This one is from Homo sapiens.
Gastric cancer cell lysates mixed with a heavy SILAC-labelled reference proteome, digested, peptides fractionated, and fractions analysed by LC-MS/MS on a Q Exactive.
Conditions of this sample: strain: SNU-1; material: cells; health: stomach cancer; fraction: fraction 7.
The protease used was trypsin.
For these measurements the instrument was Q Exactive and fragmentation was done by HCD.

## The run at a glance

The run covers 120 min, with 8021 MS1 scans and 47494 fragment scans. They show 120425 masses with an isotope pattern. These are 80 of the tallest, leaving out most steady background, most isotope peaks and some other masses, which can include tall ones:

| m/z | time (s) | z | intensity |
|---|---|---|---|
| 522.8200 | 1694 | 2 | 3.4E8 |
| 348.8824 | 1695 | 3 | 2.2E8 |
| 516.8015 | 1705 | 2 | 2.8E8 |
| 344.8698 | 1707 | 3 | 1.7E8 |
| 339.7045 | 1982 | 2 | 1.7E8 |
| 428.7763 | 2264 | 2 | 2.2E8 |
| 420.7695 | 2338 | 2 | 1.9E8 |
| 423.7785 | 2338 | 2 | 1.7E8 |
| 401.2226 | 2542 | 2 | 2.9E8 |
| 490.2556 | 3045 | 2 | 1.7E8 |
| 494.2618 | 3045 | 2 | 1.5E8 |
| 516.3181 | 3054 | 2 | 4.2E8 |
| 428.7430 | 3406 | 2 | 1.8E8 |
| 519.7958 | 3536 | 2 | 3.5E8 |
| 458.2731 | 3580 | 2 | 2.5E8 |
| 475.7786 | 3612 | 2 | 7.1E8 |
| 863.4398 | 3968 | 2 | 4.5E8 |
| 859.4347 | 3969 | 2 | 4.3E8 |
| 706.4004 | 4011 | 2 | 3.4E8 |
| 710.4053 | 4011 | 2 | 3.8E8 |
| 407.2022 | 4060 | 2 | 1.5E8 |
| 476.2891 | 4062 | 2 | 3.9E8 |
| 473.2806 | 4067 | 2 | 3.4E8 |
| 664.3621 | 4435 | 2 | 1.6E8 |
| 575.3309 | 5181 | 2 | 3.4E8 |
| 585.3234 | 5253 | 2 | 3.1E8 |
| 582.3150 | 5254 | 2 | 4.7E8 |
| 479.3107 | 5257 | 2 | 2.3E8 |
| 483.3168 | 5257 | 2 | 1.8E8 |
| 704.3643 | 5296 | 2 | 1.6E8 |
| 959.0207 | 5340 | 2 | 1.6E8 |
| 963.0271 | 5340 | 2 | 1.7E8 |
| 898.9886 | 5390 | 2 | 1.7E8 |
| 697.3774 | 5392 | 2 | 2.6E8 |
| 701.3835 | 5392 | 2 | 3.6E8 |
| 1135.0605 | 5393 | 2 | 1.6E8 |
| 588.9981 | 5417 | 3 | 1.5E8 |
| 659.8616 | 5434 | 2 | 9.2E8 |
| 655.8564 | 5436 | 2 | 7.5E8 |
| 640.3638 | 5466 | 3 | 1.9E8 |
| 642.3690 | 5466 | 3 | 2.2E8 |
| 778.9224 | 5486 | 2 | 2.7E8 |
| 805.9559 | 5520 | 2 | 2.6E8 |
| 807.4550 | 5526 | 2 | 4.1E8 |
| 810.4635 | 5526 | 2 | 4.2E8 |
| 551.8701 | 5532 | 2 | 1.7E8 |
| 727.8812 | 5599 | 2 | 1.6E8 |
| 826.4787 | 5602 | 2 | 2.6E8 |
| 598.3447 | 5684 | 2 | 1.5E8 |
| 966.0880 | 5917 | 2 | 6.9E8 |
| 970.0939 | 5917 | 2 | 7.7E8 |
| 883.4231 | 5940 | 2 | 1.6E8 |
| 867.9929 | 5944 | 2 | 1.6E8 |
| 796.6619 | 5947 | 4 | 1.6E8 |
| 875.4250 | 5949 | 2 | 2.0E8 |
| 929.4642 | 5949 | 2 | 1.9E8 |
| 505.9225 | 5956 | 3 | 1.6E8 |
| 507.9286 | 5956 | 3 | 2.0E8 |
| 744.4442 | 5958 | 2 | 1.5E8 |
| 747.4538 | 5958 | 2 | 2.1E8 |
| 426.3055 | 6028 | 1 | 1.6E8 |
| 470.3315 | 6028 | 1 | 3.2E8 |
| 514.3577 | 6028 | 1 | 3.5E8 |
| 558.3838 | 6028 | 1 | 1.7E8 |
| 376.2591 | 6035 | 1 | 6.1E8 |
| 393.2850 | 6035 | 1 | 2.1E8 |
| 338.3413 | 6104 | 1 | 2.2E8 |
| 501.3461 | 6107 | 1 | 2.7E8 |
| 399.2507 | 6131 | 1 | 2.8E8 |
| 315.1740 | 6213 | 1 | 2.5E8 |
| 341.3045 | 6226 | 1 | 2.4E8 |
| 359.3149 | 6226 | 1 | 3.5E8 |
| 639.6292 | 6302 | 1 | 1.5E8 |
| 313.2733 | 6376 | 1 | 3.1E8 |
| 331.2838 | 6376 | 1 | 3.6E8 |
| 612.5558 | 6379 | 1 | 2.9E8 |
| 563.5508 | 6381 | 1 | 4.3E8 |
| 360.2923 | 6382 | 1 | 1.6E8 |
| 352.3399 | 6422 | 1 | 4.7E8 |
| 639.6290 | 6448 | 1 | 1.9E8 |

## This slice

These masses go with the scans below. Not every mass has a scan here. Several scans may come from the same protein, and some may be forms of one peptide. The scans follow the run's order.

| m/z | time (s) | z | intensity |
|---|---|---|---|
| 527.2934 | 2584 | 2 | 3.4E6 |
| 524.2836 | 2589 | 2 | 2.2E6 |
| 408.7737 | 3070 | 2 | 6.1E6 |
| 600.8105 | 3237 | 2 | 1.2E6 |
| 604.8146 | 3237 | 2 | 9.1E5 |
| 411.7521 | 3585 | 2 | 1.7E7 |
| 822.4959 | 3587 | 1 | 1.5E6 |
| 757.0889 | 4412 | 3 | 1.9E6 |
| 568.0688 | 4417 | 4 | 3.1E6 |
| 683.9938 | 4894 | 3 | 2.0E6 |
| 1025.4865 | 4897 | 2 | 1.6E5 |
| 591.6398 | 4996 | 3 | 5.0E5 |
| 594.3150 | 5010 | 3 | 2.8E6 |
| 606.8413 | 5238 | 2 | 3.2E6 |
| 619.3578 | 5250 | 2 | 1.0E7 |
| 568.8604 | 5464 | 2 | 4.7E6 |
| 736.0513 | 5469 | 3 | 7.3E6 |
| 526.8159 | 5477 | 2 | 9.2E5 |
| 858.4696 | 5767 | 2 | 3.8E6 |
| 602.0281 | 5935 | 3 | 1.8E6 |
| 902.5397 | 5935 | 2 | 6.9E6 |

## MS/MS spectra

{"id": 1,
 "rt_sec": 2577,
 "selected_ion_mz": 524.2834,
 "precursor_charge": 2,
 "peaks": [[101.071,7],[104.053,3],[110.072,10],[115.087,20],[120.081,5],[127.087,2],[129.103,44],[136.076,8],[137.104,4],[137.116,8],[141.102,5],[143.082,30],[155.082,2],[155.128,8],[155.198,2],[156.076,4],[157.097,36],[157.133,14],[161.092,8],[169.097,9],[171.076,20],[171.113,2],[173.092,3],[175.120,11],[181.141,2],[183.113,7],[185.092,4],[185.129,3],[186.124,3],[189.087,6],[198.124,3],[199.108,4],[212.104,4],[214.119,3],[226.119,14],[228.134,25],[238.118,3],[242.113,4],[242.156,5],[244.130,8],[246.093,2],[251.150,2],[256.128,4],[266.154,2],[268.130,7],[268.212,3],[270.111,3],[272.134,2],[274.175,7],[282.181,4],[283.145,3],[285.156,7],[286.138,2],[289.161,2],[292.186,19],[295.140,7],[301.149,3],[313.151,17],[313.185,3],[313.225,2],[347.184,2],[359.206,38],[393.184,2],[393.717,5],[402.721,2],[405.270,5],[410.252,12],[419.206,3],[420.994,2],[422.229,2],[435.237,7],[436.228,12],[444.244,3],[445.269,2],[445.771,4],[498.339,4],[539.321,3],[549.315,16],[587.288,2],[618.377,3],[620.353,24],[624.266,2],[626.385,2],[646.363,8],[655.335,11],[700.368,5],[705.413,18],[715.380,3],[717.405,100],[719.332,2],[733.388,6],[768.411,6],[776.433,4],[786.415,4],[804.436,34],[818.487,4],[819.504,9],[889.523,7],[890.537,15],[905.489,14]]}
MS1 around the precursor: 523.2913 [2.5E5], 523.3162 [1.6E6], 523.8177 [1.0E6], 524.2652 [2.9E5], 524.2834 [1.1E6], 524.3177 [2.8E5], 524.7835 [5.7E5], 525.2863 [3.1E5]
Interpreted peaks:
175.120,y1 +R
289.161,y2 +N
436.228,y3 +F
549.315,y4 +L
620.353,y5 +A
717.405,y6 +P
359.206,y6(2+)
804.436,y7 +S
402.721,y7(2+)
905.489,y8 +T
143.082,b2 +AA
244.130,b3 +T
272.134,y2-NH3
419.206,y3-NH3
393.717,y7-H2O(2+)
444.244,y8-H2O(2+)
226.119,b3-H2O
313.151,b4-H2O
115.087,a2
141.102,internal PA-CO
155.082,internal AT-H2O
157.097,internal SP-CO
157.133,internal AL-CO
161.092,internal TS-CO
169.097,internal PA
171.076,internal TS-H2O
173.092,internal AT
185.092,internal SP
185.129,internal AL
189.087,internal TS
238.118,internal SPA-H2O
256.128,internal SPA
268.130,internal TSP-H2O
282.181,internal PAL
286.138,internal TSP
120.081,imm(F)
Shortlist: {"AATSPALFNR": "99%"}

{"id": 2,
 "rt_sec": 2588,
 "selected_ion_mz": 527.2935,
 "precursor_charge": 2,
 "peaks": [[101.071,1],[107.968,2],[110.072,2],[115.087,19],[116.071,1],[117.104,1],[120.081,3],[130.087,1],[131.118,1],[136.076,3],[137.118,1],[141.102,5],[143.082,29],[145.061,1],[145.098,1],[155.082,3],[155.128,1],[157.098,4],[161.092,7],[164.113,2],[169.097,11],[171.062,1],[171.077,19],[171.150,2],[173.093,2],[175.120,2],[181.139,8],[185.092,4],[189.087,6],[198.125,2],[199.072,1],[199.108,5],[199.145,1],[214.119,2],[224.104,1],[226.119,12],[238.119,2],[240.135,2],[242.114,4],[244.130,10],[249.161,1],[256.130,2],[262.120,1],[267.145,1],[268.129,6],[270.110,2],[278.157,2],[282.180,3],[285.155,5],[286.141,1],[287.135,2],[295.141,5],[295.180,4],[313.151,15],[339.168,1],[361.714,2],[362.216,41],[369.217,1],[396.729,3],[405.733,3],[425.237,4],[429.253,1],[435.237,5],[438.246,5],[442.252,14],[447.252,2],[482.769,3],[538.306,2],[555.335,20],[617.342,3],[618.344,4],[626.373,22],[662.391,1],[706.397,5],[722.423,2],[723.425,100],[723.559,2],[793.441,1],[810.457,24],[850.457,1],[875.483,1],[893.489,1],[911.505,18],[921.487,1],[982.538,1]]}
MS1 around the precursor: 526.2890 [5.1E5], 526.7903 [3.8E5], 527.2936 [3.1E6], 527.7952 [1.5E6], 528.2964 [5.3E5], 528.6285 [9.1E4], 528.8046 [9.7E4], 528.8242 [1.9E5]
Relative to scan 1, this peptide measures about 6.02 Da heavier. Shared peaks include scan 1's b2 and b3. Shifted by that mass: scan 1's y1 to 181.139, y2 to 295.180, y3 to 442.252, y4 to 555.335, y5 to 626.373.
Interpreted peaks:
181.139,y1 +R[+6.0201]
295.180,y2 +N
442.252,y3 +F
555.335,y4 +L
626.373,y5 +A
723.425,y6 +P
362.216,y6(2+)
810.457,y7 +S
405.733,y7(2+)
911.505,y8 +T
982.538,y9 +A
143.082,b2 +AA
244.130,b3 +T
164.113,y1-NH3
278.157,y2-NH3
538.306,y4-NH3
706.397,y6-NH3
396.729,y7-H2O(2+)
893.489,y8-H2O
447.252,y8-H2O(2+)
482.769,y9-H2O(2+)
226.119,b3-H2O
313.151,b4-H2O
115.087,a2
141.102,internal PA-CO
145.098,internal AT-CO
155.082,internal AT-H2O
157.098,internal SP-CO
161.092,internal TS-CO
169.097,internal PA
171.077,internal TS-H2O
173.093,internal AT
185.092,internal SP
189.087,internal TS
238.119,internal SPA-H2O
256.130,internal SPA
262.120,internal FN
268.129,internal TSP-H2O
282.180,internal PAL
286.141,internal TSP
429.253,internal PALF
120.081,imm(F)
Shortlist: {"AATSPALFNR[+6.0201]": "99%"}

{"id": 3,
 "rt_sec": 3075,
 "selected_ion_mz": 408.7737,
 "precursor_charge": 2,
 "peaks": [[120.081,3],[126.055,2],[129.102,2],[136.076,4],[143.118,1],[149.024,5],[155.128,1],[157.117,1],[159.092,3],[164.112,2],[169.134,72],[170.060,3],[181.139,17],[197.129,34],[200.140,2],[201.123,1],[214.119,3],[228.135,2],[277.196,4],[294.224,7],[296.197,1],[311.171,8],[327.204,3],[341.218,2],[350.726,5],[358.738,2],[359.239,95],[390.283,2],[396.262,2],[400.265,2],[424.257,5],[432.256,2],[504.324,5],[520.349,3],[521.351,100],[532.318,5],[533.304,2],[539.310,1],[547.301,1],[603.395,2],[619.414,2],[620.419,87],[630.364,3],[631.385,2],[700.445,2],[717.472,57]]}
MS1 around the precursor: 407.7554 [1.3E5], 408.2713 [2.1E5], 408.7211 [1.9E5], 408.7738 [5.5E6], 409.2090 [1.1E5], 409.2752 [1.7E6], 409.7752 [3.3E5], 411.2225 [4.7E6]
Interpreted peaks:
181.139,y1 +R[+6.0201]
294.224,y2 +L
521.351,y4 +NL
620.419,y5 +V
717.472,y6 +P
359.239,y6(2+)
197.129,b2 +VP
296.197,b3 +V
164.112,y1-NH3
277.196,y2-NH3
390.283,y3-NH3
504.324,y4-NH3
603.395,y5-NH3
700.445,y6-NH3
350.726,y6-NH3(2+)
169.134,a2
400.265,parent-NH3(2+)
200.140,internal NL-CO
214.119,internal VN
228.135,internal NL
311.171,internal PVN
327.204,internal VNL
341.218,internal NLL
424.257,internal PVNL
Shortlist: {"VPVNLLR[+6.0201]": "99%"}

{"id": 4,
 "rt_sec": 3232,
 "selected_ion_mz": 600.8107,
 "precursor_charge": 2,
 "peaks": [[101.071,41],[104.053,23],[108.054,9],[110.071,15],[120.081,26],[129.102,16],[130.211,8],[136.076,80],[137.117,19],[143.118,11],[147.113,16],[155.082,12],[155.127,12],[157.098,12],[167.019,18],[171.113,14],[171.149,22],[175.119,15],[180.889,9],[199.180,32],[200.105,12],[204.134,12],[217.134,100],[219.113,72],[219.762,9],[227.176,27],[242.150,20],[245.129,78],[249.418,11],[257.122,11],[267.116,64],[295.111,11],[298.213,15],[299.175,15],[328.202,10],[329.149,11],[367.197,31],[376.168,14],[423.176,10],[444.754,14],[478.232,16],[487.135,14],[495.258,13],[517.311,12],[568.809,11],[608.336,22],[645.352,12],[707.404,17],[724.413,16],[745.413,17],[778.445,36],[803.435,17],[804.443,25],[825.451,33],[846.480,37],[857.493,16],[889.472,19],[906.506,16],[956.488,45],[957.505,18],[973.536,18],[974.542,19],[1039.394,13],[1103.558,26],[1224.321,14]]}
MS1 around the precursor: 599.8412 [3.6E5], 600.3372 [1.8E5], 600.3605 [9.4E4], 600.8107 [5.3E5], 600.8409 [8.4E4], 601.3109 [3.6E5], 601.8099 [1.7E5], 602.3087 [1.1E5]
Interpreted peaks:
147.113,y1 +K
204.134,y2 +G
367.197,y3 +Y
495.258,y4 +Q
608.336,y5 +I
707.404,y6 +V
778.445,y7 +A
906.506,y8 +Q
295.111,b2 +YM
423.176,b3 +Q
129.102,y1-H2O
478.232,y4-NH3
889.472,y8-NH3
267.116,a2
101.071,imm(Q)
104.053,imm(M)
136.076,imm(Y)
Shortlist: {"YMQAVIQYGK": "99%"}

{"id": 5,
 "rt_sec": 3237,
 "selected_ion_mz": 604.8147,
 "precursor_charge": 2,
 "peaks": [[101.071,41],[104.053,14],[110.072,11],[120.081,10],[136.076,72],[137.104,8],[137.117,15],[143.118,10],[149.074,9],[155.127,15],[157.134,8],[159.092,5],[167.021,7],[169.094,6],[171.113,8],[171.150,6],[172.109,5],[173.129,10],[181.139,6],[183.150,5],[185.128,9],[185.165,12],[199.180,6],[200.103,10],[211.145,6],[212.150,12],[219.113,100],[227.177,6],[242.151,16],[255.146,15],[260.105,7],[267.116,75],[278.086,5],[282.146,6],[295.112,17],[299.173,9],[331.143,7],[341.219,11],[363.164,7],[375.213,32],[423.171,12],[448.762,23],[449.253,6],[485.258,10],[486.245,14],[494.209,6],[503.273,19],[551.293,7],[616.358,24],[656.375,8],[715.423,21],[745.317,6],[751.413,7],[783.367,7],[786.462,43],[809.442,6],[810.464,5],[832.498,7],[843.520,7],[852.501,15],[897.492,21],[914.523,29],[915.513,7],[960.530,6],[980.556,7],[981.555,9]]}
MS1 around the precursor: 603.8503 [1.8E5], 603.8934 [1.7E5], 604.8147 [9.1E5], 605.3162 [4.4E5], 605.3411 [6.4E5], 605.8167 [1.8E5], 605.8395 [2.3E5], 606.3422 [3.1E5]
Relative to scan 4, the neutral mass is about 8.01 Da heavier. Shared peaks include scan 4's b2 and b3. Shifted by that mass: that scan's y1 to 155.127, y3 to 375.213, y4 to 503.273, y5 to 616.358, y6 to 715.423.
Interpreted peaks:
155.127,y1 +K[+8.0142]
212.150,y2 +G
375.213,y3 +Y
503.273,y4 +Q
616.358,y5 +I
715.423,y6 +V
786.462,y7 +A
914.523,y8 +Q
295.112,b2 +YM
423.171,b3 +Q
494.209,b4 +A
137.117,y1-H2O
485.258,y4-H2O
486.245,y4-NH3
897.492,y8-NH3
449.253,y8-NH3(2+)
267.116,a2
143.118,internal AV-CO
171.113,internal AV
172.109,internal QA-CO
200.103,internal QA
242.151,internal IQ
299.173,internal QAV
331.143,internal MQA
341.219,internal VIQ
101.071,imm(Q)
104.053,imm(M)
136.076,imm(Y)
Shortlist: {"YMQAVIQYGK[+8.0142]": "99%"}

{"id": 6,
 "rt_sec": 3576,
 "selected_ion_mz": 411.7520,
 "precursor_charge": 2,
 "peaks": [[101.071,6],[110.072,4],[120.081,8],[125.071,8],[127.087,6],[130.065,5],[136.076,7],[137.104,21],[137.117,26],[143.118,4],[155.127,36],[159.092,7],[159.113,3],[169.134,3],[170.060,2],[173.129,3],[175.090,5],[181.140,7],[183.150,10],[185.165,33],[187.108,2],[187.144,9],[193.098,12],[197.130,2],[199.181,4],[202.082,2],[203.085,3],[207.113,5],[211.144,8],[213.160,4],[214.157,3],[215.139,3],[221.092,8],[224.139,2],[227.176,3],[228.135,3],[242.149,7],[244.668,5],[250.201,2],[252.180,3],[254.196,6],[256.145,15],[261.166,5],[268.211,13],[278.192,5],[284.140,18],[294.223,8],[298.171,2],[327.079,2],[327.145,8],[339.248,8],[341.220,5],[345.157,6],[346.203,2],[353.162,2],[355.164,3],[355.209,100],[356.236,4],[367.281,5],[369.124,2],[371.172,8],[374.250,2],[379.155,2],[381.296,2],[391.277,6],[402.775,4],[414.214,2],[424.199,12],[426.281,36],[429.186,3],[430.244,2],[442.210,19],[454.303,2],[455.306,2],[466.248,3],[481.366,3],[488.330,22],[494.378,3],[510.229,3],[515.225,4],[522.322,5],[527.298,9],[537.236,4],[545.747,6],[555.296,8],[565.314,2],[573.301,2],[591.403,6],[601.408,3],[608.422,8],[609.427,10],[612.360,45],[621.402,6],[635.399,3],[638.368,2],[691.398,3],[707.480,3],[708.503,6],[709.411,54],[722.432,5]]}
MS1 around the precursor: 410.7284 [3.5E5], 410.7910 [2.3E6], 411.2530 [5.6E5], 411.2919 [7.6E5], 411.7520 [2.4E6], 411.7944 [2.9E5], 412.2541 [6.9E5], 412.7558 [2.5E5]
Interpreted peaks:
155.127,y1 +K[+8.0142]
268.211,y2 +L
339.248,y3 +A
426.281,y4 +S
612.360,y5 +W
709.411,y6 +P
355.209,y6(2+)
211.144,b2 +IP
555.296,b5 +WSA
137.117,y1-H2O
250.201,y2-H2O
298.171,y5-NH3(2+)
691.398,y6-H2O
346.203,y6-H2O(2+)
466.248,b4-H2O
183.150,a2
527.298,a5
327.145,internal WSA-H2O
345.157,internal WSA
353.162,internal PWS-H2O
371.172,internal PWS
442.210,internal PWSA
159.092,imm(W)
Shortlist: {"IPWSALK[+8.0142]": "99%"}

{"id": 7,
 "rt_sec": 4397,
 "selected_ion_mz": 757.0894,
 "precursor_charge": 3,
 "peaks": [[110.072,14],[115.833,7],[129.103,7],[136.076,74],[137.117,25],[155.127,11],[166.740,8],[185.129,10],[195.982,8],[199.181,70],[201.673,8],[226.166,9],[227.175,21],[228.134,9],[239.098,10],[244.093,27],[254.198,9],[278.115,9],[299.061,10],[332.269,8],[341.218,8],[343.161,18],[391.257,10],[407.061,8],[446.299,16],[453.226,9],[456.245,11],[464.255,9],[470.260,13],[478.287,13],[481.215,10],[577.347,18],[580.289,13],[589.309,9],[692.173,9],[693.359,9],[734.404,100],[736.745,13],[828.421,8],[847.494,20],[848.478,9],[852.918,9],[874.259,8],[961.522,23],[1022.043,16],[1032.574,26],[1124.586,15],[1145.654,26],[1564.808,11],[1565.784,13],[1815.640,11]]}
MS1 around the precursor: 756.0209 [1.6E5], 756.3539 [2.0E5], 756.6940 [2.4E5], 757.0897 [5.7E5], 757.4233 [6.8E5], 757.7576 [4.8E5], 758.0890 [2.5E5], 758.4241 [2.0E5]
Interpreted peaks:
155.127,y1 +K[+8.0142]
254.198,y2 +V
391.257,y3 +H
478.287,y4 +S
734.404,y7 +GAQ
847.494,y8 +L
961.522,y9 +N
1124.586,y10 +Y
1564.808,y14
1022.043,y18(2+)
227.175,b2 +II
341.218,b3 +N
470.260,b4 +E
1032.574,b9
1145.654,b10 +I
137.117,y1-H2O
589.309,y5-NH3
453.226,b4-NH3
199.181,a2
228.134,internal IN
244.093,internal NE
278.115,internal YN
343.161,internal NEV
456.245,internal INEV
464.255,internal K[+8.0142]PTE
110.072,imm(H)
136.076,imm(Y)
Shortlist: {"IINEVK[+8.0142]PTEIYNLGAQSHVK[+8.0142]": "99%"}

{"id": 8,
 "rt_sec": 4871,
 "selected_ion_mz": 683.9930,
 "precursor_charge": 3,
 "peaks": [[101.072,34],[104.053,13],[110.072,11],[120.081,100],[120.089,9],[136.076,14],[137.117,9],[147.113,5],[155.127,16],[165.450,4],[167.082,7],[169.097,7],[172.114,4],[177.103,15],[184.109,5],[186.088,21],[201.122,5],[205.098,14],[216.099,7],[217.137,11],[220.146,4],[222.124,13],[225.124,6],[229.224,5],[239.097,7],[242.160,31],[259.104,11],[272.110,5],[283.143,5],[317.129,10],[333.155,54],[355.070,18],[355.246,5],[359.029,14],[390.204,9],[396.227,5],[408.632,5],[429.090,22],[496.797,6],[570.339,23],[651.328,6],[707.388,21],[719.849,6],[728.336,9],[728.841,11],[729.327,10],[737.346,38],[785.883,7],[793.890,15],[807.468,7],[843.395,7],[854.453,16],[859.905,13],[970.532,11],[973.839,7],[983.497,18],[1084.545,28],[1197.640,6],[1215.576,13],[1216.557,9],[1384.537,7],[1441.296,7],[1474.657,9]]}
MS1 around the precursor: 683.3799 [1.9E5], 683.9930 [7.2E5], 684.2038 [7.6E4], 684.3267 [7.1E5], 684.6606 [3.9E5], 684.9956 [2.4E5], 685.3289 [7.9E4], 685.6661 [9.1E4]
Interpreted peaks:
155.127,y1 +K[+8.0142]
242.160,y2 +S
355.246,y3 +I
570.339,y5 +SQ
707.388,y6 +H
854.453,y7 +F
983.497,y8 +E
1084.545,y9 +T
1215.576,y10 +M
737.346,y13(2+) +GSN
793.890,y14(2+) +L
205.098,b2 +FG
333.155,b3 +Q
137.117,y1-H2O
728.336,y13-H2O(2+)
728.841,y13-NH3(2+)
177.103,a2
186.088,internal GQ
201.122,internal IS
216.099,internal SQ
259.104,internal GSN
317.129,internal GQM
101.072,imm(Q)
104.053,imm(M)
110.072,imm(H)
120.081,imm(F)
Shortlist: {"FGQMLGSNMTEFHSQISK[+8.0142]": "99%"}

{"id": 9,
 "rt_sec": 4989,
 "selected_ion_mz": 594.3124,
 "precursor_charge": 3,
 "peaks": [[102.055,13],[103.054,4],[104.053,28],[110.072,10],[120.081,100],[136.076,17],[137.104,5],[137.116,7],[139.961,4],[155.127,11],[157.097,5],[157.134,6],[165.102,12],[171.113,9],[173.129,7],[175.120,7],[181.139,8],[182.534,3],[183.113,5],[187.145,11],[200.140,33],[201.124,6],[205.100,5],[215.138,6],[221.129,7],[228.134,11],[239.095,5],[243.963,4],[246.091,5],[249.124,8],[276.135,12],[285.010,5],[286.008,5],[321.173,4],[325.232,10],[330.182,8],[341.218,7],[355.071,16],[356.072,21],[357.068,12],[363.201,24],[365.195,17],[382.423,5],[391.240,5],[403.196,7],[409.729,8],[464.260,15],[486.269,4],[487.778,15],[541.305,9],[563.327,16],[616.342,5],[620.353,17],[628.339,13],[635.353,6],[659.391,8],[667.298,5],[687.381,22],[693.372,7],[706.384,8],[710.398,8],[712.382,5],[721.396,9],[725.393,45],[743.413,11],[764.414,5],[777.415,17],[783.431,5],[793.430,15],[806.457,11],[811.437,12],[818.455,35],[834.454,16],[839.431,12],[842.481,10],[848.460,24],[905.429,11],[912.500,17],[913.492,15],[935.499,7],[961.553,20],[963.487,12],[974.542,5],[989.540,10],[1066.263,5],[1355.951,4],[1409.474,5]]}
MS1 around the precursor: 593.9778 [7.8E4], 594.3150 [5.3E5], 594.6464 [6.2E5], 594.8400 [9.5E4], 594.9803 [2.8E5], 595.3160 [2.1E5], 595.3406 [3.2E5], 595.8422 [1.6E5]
Interpreted peaks:
155.127,y1 +K[+8.0142]
325.232,y3 +GL
541.305,y5 +SE
628.339,y6 +S
725.393,y7 +P
363.201,y7(2+)
839.431,y8 +N
228.134,b2 +NL
365.195,b3 +H
464.260,b4 +V
563.327,b5 +V
710.398,b6 +F
811.437,b7 +T
137.116,y1-H2O
693.372,b6-NH3
793.430,b7-H2O
200.140,a2
102.055,imm(E)
104.053,imm(M)
110.072,imm(H)
120.081,imm(F)
Shortlist: {"NLHVVFTMNPSSEGLK[+8.0142]": "99%"}

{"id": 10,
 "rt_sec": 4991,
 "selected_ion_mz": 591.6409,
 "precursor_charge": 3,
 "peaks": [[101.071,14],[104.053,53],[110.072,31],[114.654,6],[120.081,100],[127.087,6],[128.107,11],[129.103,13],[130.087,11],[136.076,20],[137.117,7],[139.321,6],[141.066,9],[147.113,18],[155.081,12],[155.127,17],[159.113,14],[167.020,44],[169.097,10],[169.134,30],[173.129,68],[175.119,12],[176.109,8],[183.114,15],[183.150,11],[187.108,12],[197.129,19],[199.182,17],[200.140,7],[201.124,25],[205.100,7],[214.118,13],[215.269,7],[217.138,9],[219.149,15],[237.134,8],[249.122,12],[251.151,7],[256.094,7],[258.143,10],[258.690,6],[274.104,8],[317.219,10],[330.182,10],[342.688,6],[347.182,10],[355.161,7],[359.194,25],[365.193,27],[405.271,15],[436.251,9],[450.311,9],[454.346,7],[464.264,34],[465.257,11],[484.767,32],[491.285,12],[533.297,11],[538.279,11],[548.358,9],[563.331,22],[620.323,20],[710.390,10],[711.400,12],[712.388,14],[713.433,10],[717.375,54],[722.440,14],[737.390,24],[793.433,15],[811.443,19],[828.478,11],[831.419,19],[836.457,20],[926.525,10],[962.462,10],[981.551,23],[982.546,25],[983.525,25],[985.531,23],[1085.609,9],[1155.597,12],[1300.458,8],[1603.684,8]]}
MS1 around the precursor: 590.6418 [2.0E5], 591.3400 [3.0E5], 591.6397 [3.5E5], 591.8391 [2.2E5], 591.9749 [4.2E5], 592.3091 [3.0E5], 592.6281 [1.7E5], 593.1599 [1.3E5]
Compared with scan 9, the neutral mass is about 8.01 Da lighter. Recurring here: that scan's b3, b4, b5, b6 and b7. Moved by the same mass: scan 9's y1 to 147.113, y3 to 317.219, y5 to 533.297, y6 to 620.323, y7 to 717.375.
Interpreted peaks:
147.113,y1 +K
317.219,y3 +GL
159.113,y3(2+)
533.297,y5 +SE
620.323,y6 +S
717.375,y7 +P
359.194,y7(2+)
831.419,y8 +N
962.462,y9 +M
365.193,b3 +NLH
464.264,b4 +V
563.331,b5 +V
710.390,b6 +F
811.443,b7 +T
129.103,y1-H2O
130.087,y1-NH3
258.143,y5-H2O(2+)
347.182,b3-H2O
793.433,b7-H2O
200.140,a2
256.094,internal SEG-H2O
274.104,internal SEG
104.053,imm(M)
110.072,imm(H)
120.081,imm(F)
Shortlist: {"NLHVVFTMNPSSEGLK": "99%"}

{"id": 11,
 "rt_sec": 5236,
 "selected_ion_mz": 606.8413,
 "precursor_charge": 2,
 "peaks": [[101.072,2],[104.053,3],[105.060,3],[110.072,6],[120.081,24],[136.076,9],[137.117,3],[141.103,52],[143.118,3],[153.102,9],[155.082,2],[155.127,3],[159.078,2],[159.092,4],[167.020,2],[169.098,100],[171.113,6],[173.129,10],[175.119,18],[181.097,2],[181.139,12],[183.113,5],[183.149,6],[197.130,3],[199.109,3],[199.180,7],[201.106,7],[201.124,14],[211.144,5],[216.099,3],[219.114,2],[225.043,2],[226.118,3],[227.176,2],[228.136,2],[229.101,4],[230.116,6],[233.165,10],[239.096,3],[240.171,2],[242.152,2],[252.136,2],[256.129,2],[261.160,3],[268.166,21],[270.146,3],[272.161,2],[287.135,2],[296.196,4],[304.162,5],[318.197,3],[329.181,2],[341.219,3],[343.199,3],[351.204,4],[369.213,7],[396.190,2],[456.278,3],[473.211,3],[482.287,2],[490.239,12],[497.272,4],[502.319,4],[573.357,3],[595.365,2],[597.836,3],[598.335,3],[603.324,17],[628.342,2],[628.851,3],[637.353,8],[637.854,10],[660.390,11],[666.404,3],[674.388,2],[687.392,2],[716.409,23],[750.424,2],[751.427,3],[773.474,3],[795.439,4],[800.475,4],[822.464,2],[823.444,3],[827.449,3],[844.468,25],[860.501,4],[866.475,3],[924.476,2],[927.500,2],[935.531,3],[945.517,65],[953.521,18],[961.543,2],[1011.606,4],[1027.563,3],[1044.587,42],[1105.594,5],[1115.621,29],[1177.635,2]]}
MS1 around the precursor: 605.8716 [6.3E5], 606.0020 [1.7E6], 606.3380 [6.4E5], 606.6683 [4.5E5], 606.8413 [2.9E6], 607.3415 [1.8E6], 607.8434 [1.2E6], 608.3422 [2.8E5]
Interpreted peaks:
175.119,y1 +R
304.162,y2 +E
490.239,y3 +W
603.324,y4 +L
716.409,y5 +L
844.468,y6 +Q
945.517,y7 +T
1044.587,y8 +V
1115.621,y9 +A
169.098,b2 +PA
268.166,b3 +V
369.213,b4 +T
497.272,b5 +Q
287.135,y2-NH3
473.211,y3-NH3
827.449,y6-NH3
927.500,y7-H2O
1027.563,y8-NH3
351.204,b4-H2O
141.103,a2
240.171,a3
341.219,a4
597.836,parent-H2O(2+)
143.118,internal AV-CO
171.113,internal AV
173.129,internal VT-CO
183.113,internal VT-H2O
199.180,internal LL-CO
201.124,internal VT
227.176,internal LL
230.116,internal TQ
242.152,internal QL
272.161,internal AVT
329.181,internal VTQ
343.199,internal TQL
101.072,imm(Q)
159.092,imm(W)
598.335,parent-H2O(2+) M+1
Shortlist: {"PAVTQLLWER": "99%"}

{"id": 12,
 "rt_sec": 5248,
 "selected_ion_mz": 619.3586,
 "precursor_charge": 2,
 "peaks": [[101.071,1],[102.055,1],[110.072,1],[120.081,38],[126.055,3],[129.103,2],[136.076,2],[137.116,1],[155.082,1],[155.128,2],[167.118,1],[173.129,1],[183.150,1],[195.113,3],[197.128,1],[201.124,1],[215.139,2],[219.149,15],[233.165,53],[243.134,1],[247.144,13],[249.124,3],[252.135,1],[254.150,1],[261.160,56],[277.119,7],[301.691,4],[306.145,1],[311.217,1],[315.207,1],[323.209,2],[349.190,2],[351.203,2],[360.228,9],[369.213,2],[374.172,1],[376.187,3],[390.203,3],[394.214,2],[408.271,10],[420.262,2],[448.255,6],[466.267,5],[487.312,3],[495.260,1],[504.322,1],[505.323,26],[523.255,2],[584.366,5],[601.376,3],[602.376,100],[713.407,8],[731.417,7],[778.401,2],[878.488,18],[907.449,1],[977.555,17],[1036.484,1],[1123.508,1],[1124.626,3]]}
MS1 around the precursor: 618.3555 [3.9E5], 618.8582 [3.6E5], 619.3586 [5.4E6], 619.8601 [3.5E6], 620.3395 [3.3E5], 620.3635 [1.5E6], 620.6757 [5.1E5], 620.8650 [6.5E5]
Interpreted peaks:
155.128,y1 +K[+8.0142]
311.217,y3 +GV
408.271,y4 +P
505.323,y5 +P
602.376,y6 +P
301.691,y6(2+)
731.417,y7 +E
878.488,y8 +F
977.555,y9 +V
1124.626,y10 +F
261.160,b2 +IF
360.228,b3 +V
137.116,y1-H2O
713.407,y7-H2O
233.165,a2
155.082,internal PG
167.118,internal PP-CO
195.113,internal PP
219.149,internal FV-CO
247.144,internal FV
249.124,internal FE-CO
252.135,internal PPG
254.150,internal PGV
277.119,internal FE
349.190,internal PPPG
351.203,internal PPGV
374.172,internal FEP
376.187,internal VFE
394.214,internal FVF
448.255,internal PPPGV
523.255,internal FVFE
102.055,imm(E)
120.081,imm(F)
Shortlist: {"IFVFEPPPGVK[+8.0142]": "99%"}

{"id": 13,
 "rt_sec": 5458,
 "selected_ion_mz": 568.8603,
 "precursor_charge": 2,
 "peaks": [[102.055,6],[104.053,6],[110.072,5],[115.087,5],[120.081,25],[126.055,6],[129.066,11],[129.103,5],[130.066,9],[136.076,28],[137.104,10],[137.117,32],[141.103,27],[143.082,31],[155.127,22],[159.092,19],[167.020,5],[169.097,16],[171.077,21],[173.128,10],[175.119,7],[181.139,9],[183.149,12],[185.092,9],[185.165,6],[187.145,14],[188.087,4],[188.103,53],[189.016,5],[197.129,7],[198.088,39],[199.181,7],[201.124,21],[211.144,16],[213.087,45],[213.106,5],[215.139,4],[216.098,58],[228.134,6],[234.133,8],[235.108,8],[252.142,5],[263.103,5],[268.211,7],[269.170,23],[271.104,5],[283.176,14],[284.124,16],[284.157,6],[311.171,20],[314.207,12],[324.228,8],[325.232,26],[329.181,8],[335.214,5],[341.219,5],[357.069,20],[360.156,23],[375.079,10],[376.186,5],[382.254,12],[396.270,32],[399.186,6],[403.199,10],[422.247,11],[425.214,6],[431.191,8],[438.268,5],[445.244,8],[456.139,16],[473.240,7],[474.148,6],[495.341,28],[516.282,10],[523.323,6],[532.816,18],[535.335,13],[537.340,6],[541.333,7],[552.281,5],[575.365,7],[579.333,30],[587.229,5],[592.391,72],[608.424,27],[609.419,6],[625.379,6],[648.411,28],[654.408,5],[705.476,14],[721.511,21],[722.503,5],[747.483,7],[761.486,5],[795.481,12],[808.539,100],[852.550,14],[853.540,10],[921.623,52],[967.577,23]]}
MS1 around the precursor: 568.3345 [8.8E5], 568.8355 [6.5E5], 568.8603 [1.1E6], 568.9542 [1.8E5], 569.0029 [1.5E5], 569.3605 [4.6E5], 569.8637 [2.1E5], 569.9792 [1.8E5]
Interpreted peaks:
155.127,y1 +K[+8.0142]
268.211,y2 +L
325.232,y3 +G
396.270,y4 +A
495.341,y5 +V
608.424,y6 +L
721.511,y7 +L
808.539,y8 +S
921.623,y9 +I
216.098,b2 +NT
329.181,b3 +I
137.117,y1-H2O
198.088,b2-H2O
311.171,b3-H2O
399.186,b4-NH3
188.103,a2
228.134,internal VAG
314.207,internal ISL
341.219,internal LVAG
Shortlist: {"NTISLLVAGLK[+8.0142]": "99%"}

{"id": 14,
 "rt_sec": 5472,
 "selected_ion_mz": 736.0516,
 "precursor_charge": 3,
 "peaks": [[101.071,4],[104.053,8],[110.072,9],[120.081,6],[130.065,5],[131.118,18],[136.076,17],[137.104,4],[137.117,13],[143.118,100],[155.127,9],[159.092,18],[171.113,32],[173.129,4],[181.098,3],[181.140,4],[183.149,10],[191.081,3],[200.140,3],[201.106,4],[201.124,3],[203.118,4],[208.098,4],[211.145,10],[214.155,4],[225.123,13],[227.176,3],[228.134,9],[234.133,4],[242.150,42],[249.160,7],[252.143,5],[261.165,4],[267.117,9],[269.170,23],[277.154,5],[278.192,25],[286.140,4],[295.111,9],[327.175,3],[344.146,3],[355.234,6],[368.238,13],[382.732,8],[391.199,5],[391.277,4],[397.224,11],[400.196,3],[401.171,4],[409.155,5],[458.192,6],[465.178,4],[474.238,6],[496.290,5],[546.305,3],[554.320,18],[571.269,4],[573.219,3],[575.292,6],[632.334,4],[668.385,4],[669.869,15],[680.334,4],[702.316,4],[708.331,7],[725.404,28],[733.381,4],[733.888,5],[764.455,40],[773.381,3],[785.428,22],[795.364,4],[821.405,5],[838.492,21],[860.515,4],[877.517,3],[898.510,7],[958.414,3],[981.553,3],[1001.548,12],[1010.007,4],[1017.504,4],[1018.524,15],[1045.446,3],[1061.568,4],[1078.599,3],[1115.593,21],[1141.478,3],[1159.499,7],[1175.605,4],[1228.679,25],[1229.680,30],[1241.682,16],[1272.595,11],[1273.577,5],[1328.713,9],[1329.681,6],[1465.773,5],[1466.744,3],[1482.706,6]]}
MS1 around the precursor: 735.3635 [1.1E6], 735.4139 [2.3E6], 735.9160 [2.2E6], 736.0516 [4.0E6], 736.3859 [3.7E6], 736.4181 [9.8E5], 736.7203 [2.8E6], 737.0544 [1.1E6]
Interpreted peaks:
155.127,y1 +K[+8.0142]
269.170,y2 +N
368.238,y3 +V
554.320,y4 +W
764.455,y6 +PI
382.732,y6(2+)
496.290,y8(2+) +NL
1241.682,y10 +YS
1328.713,y11 +S
1465.773,y12 +H
733.381,y12(2+)
1018.524,y17(2+)
171.113,b2 +AV
286.140,b3 +D
401.171,b4 +D
137.117,y1-H2O
252.143,y2-NH3
860.515,y7-NH3
1010.007,y17-NH3(2+)
474.238,b9-H2O(2+)
1017.504,b18-H2O(2+)
143.118,a2
344.146,internal DDL
397.224,internal PIW
400.196,internal WVN
458.192,internal DDLN
110.072,imm(H)
136.076,imm(Y)
159.092,imm(W)
733.888,y12(2+) M+1
Shortlist: {"AVDDLNLHSYSNLPIWVNK[+8.0142]": "99%"}

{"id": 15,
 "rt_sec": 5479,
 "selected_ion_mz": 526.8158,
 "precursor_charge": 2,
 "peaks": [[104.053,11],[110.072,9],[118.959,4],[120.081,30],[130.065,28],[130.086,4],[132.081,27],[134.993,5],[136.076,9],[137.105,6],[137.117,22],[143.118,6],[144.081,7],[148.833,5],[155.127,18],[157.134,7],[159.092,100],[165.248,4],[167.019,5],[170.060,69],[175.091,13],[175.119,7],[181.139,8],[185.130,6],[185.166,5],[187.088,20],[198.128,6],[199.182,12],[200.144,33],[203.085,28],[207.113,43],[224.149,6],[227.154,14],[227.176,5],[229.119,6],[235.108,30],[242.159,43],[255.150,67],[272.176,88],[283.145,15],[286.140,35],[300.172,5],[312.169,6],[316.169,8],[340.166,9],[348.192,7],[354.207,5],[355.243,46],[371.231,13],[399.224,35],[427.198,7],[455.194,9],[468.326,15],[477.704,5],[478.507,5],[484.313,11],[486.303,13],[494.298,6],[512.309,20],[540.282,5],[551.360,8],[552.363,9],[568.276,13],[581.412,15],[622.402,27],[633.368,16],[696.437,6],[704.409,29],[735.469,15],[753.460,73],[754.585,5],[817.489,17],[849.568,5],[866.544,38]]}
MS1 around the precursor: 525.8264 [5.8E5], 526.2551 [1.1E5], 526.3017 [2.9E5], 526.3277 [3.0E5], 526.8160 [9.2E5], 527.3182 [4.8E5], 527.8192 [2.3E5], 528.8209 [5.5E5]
Interpreted peaks:
155.127,y1 +K[+8.0142]
242.159,y2 +S
355.243,y3 +L
468.326,y4 +I
581.412,y5 +L
696.437,y6 +D
753.460,y7 +G
866.544,y8 +L
300.172,b2 +WL
137.117,y1-H2O
224.149,y2-H2O
272.176,a2
286.140,internal LGD
399.224,internal LGDL
159.092,imm(W)
Shortlist: {"WLGDLILSK[+8.0142]": "99%"}

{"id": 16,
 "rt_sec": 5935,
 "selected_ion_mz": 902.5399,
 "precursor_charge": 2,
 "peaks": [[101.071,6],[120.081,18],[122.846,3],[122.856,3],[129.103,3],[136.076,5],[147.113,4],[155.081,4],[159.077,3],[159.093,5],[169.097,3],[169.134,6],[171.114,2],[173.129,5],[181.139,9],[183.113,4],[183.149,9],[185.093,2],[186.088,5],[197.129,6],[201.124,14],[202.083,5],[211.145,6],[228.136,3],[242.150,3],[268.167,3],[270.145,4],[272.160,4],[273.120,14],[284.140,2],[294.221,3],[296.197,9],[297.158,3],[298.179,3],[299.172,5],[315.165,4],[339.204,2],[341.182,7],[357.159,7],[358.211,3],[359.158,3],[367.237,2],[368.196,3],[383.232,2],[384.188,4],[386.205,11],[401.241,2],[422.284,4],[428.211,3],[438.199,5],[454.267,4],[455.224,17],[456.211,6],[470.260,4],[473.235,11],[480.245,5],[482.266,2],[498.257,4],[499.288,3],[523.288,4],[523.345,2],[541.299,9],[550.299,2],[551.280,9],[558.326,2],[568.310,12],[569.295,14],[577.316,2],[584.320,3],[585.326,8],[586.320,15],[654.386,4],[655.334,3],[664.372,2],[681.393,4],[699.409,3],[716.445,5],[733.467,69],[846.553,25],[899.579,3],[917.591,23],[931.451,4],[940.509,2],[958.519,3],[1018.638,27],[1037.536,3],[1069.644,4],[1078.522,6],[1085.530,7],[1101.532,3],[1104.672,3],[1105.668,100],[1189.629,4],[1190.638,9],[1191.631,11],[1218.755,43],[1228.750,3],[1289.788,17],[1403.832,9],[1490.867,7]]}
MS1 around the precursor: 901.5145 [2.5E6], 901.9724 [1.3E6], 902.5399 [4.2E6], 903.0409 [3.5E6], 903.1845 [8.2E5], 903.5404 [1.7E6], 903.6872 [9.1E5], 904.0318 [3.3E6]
Interpreted peaks:
181.139,y1 +R[+6.0201]
294.221,y2 +L
422.284,y3 +Q
733.467,y6 +PLT
846.553,y7 +L
917.591,y8 +A
1018.638,y9 +T
1105.668,y10 +S
1218.755,y11 +I
1289.788,y12 +A
1403.832,y13 +N
1490.867,y14 +S
201.124,b2 +LS
401.241,b4 +LS
586.320,b6 +NA
699.409,b7 +I
958.519,b10 +STA
716.445,y6-NH3
899.579,y8-H2O
183.113,b2-H2O
296.197,b3-H2O
383.232,b4-H2O
498.257,b5-NH3
568.310,b6-H2O
569.295,b6-NH3
681.393,b7-H2O
940.509,b10-H2O
173.129,a2
558.326,a6
183.149,internal LP-CO
186.088,internal NA
202.083,internal SN
211.145,internal LP
242.150,internal QL
272.160,internal AIS
273.120,internal SNA
297.158,internal LSN-H2O
299.172,internal NAI
315.165,internal LSN
386.205,internal LSNA
101.071,imm(Q)
Shortlist: {"LSLSNAISTALPLTQLR[+6.0201]": "99%"}

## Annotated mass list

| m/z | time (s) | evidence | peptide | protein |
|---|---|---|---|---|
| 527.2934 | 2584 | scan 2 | AATSPALFNR[+6.0201] | DYNC1H1 |
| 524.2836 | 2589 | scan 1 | AATSPALFNR | DYNC1H1 |
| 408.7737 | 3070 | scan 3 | VPVNLLR[+6.0201] | DYNC1H1 |
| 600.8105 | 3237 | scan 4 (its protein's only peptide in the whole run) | YMQAVIQYGK | FKBP5 (rests on one peptide) |
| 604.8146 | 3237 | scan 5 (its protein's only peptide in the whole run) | YMQAVIQYGK[+8.0142] | FKBP5 (rests on one peptide) |
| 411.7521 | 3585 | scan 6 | IPWSALK[+8.0142] | DYNC1H1 |
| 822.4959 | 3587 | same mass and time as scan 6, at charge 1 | IPWSALK[+8.0142] | DYNC1H1 |
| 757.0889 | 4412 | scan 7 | IINEVK[+8.0142]PTEIYNLGAQSHVK[+8.0142] | GMDS |
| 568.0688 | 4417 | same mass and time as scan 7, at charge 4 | IINEVK[+8.0142]PTEIYNLGAQSHVK[+8.0142] | GMDS |
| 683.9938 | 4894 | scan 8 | FGQMLGSNMTEFHSQISK[+8.0142] | DYNC1H1 |
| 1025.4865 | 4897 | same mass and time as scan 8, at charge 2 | FGQMLGSNMTEFHSQISK[+8.0142] | DYNC1H1 |
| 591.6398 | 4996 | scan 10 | NLHVVFTMNPSSEGLK | DYNC1H1 |
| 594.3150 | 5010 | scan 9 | NLHVVFTMNPSSEGLK[+8.0142] | DYNC1H1 |
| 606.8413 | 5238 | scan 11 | PAVTQLLWER | NCAPD2 |
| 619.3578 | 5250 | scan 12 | IFVFEPPPGVK[+8.0142] | DYNC1H1 |
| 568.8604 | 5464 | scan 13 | NTISLLVAGLK[+8.0142] | DYNC1H1 |
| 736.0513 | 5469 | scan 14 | AVDDLNLHSYSNLPIWVNK[+8.0142] | DYNC1H1 |
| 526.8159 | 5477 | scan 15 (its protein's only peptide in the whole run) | WLGDLILSK[+8.0142] | EED (rests on one peptide) |
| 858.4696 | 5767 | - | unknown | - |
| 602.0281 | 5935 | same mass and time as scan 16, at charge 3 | LSLSNAISTALPLTQLR[+6.0201] | DYNC1H1 |
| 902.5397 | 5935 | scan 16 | LSLSNAISTALPLTQLR[+6.0201] | DYNC1H1 |

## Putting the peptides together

- Scans 1, 2, 3, 6, 8, 9, 10, 12, 13, 14 and 16: 9 peptides of Cytoplasmic dynein 1 heavy chain 1 (DYNC1H1, Q14204). These scans cover residues 799-809, 884-902, 1131-1148, 3061-3076, 3079-3088, 4134-4140, 4144-4154, 4238-4244 and 4575-4591 of its 4646 residues.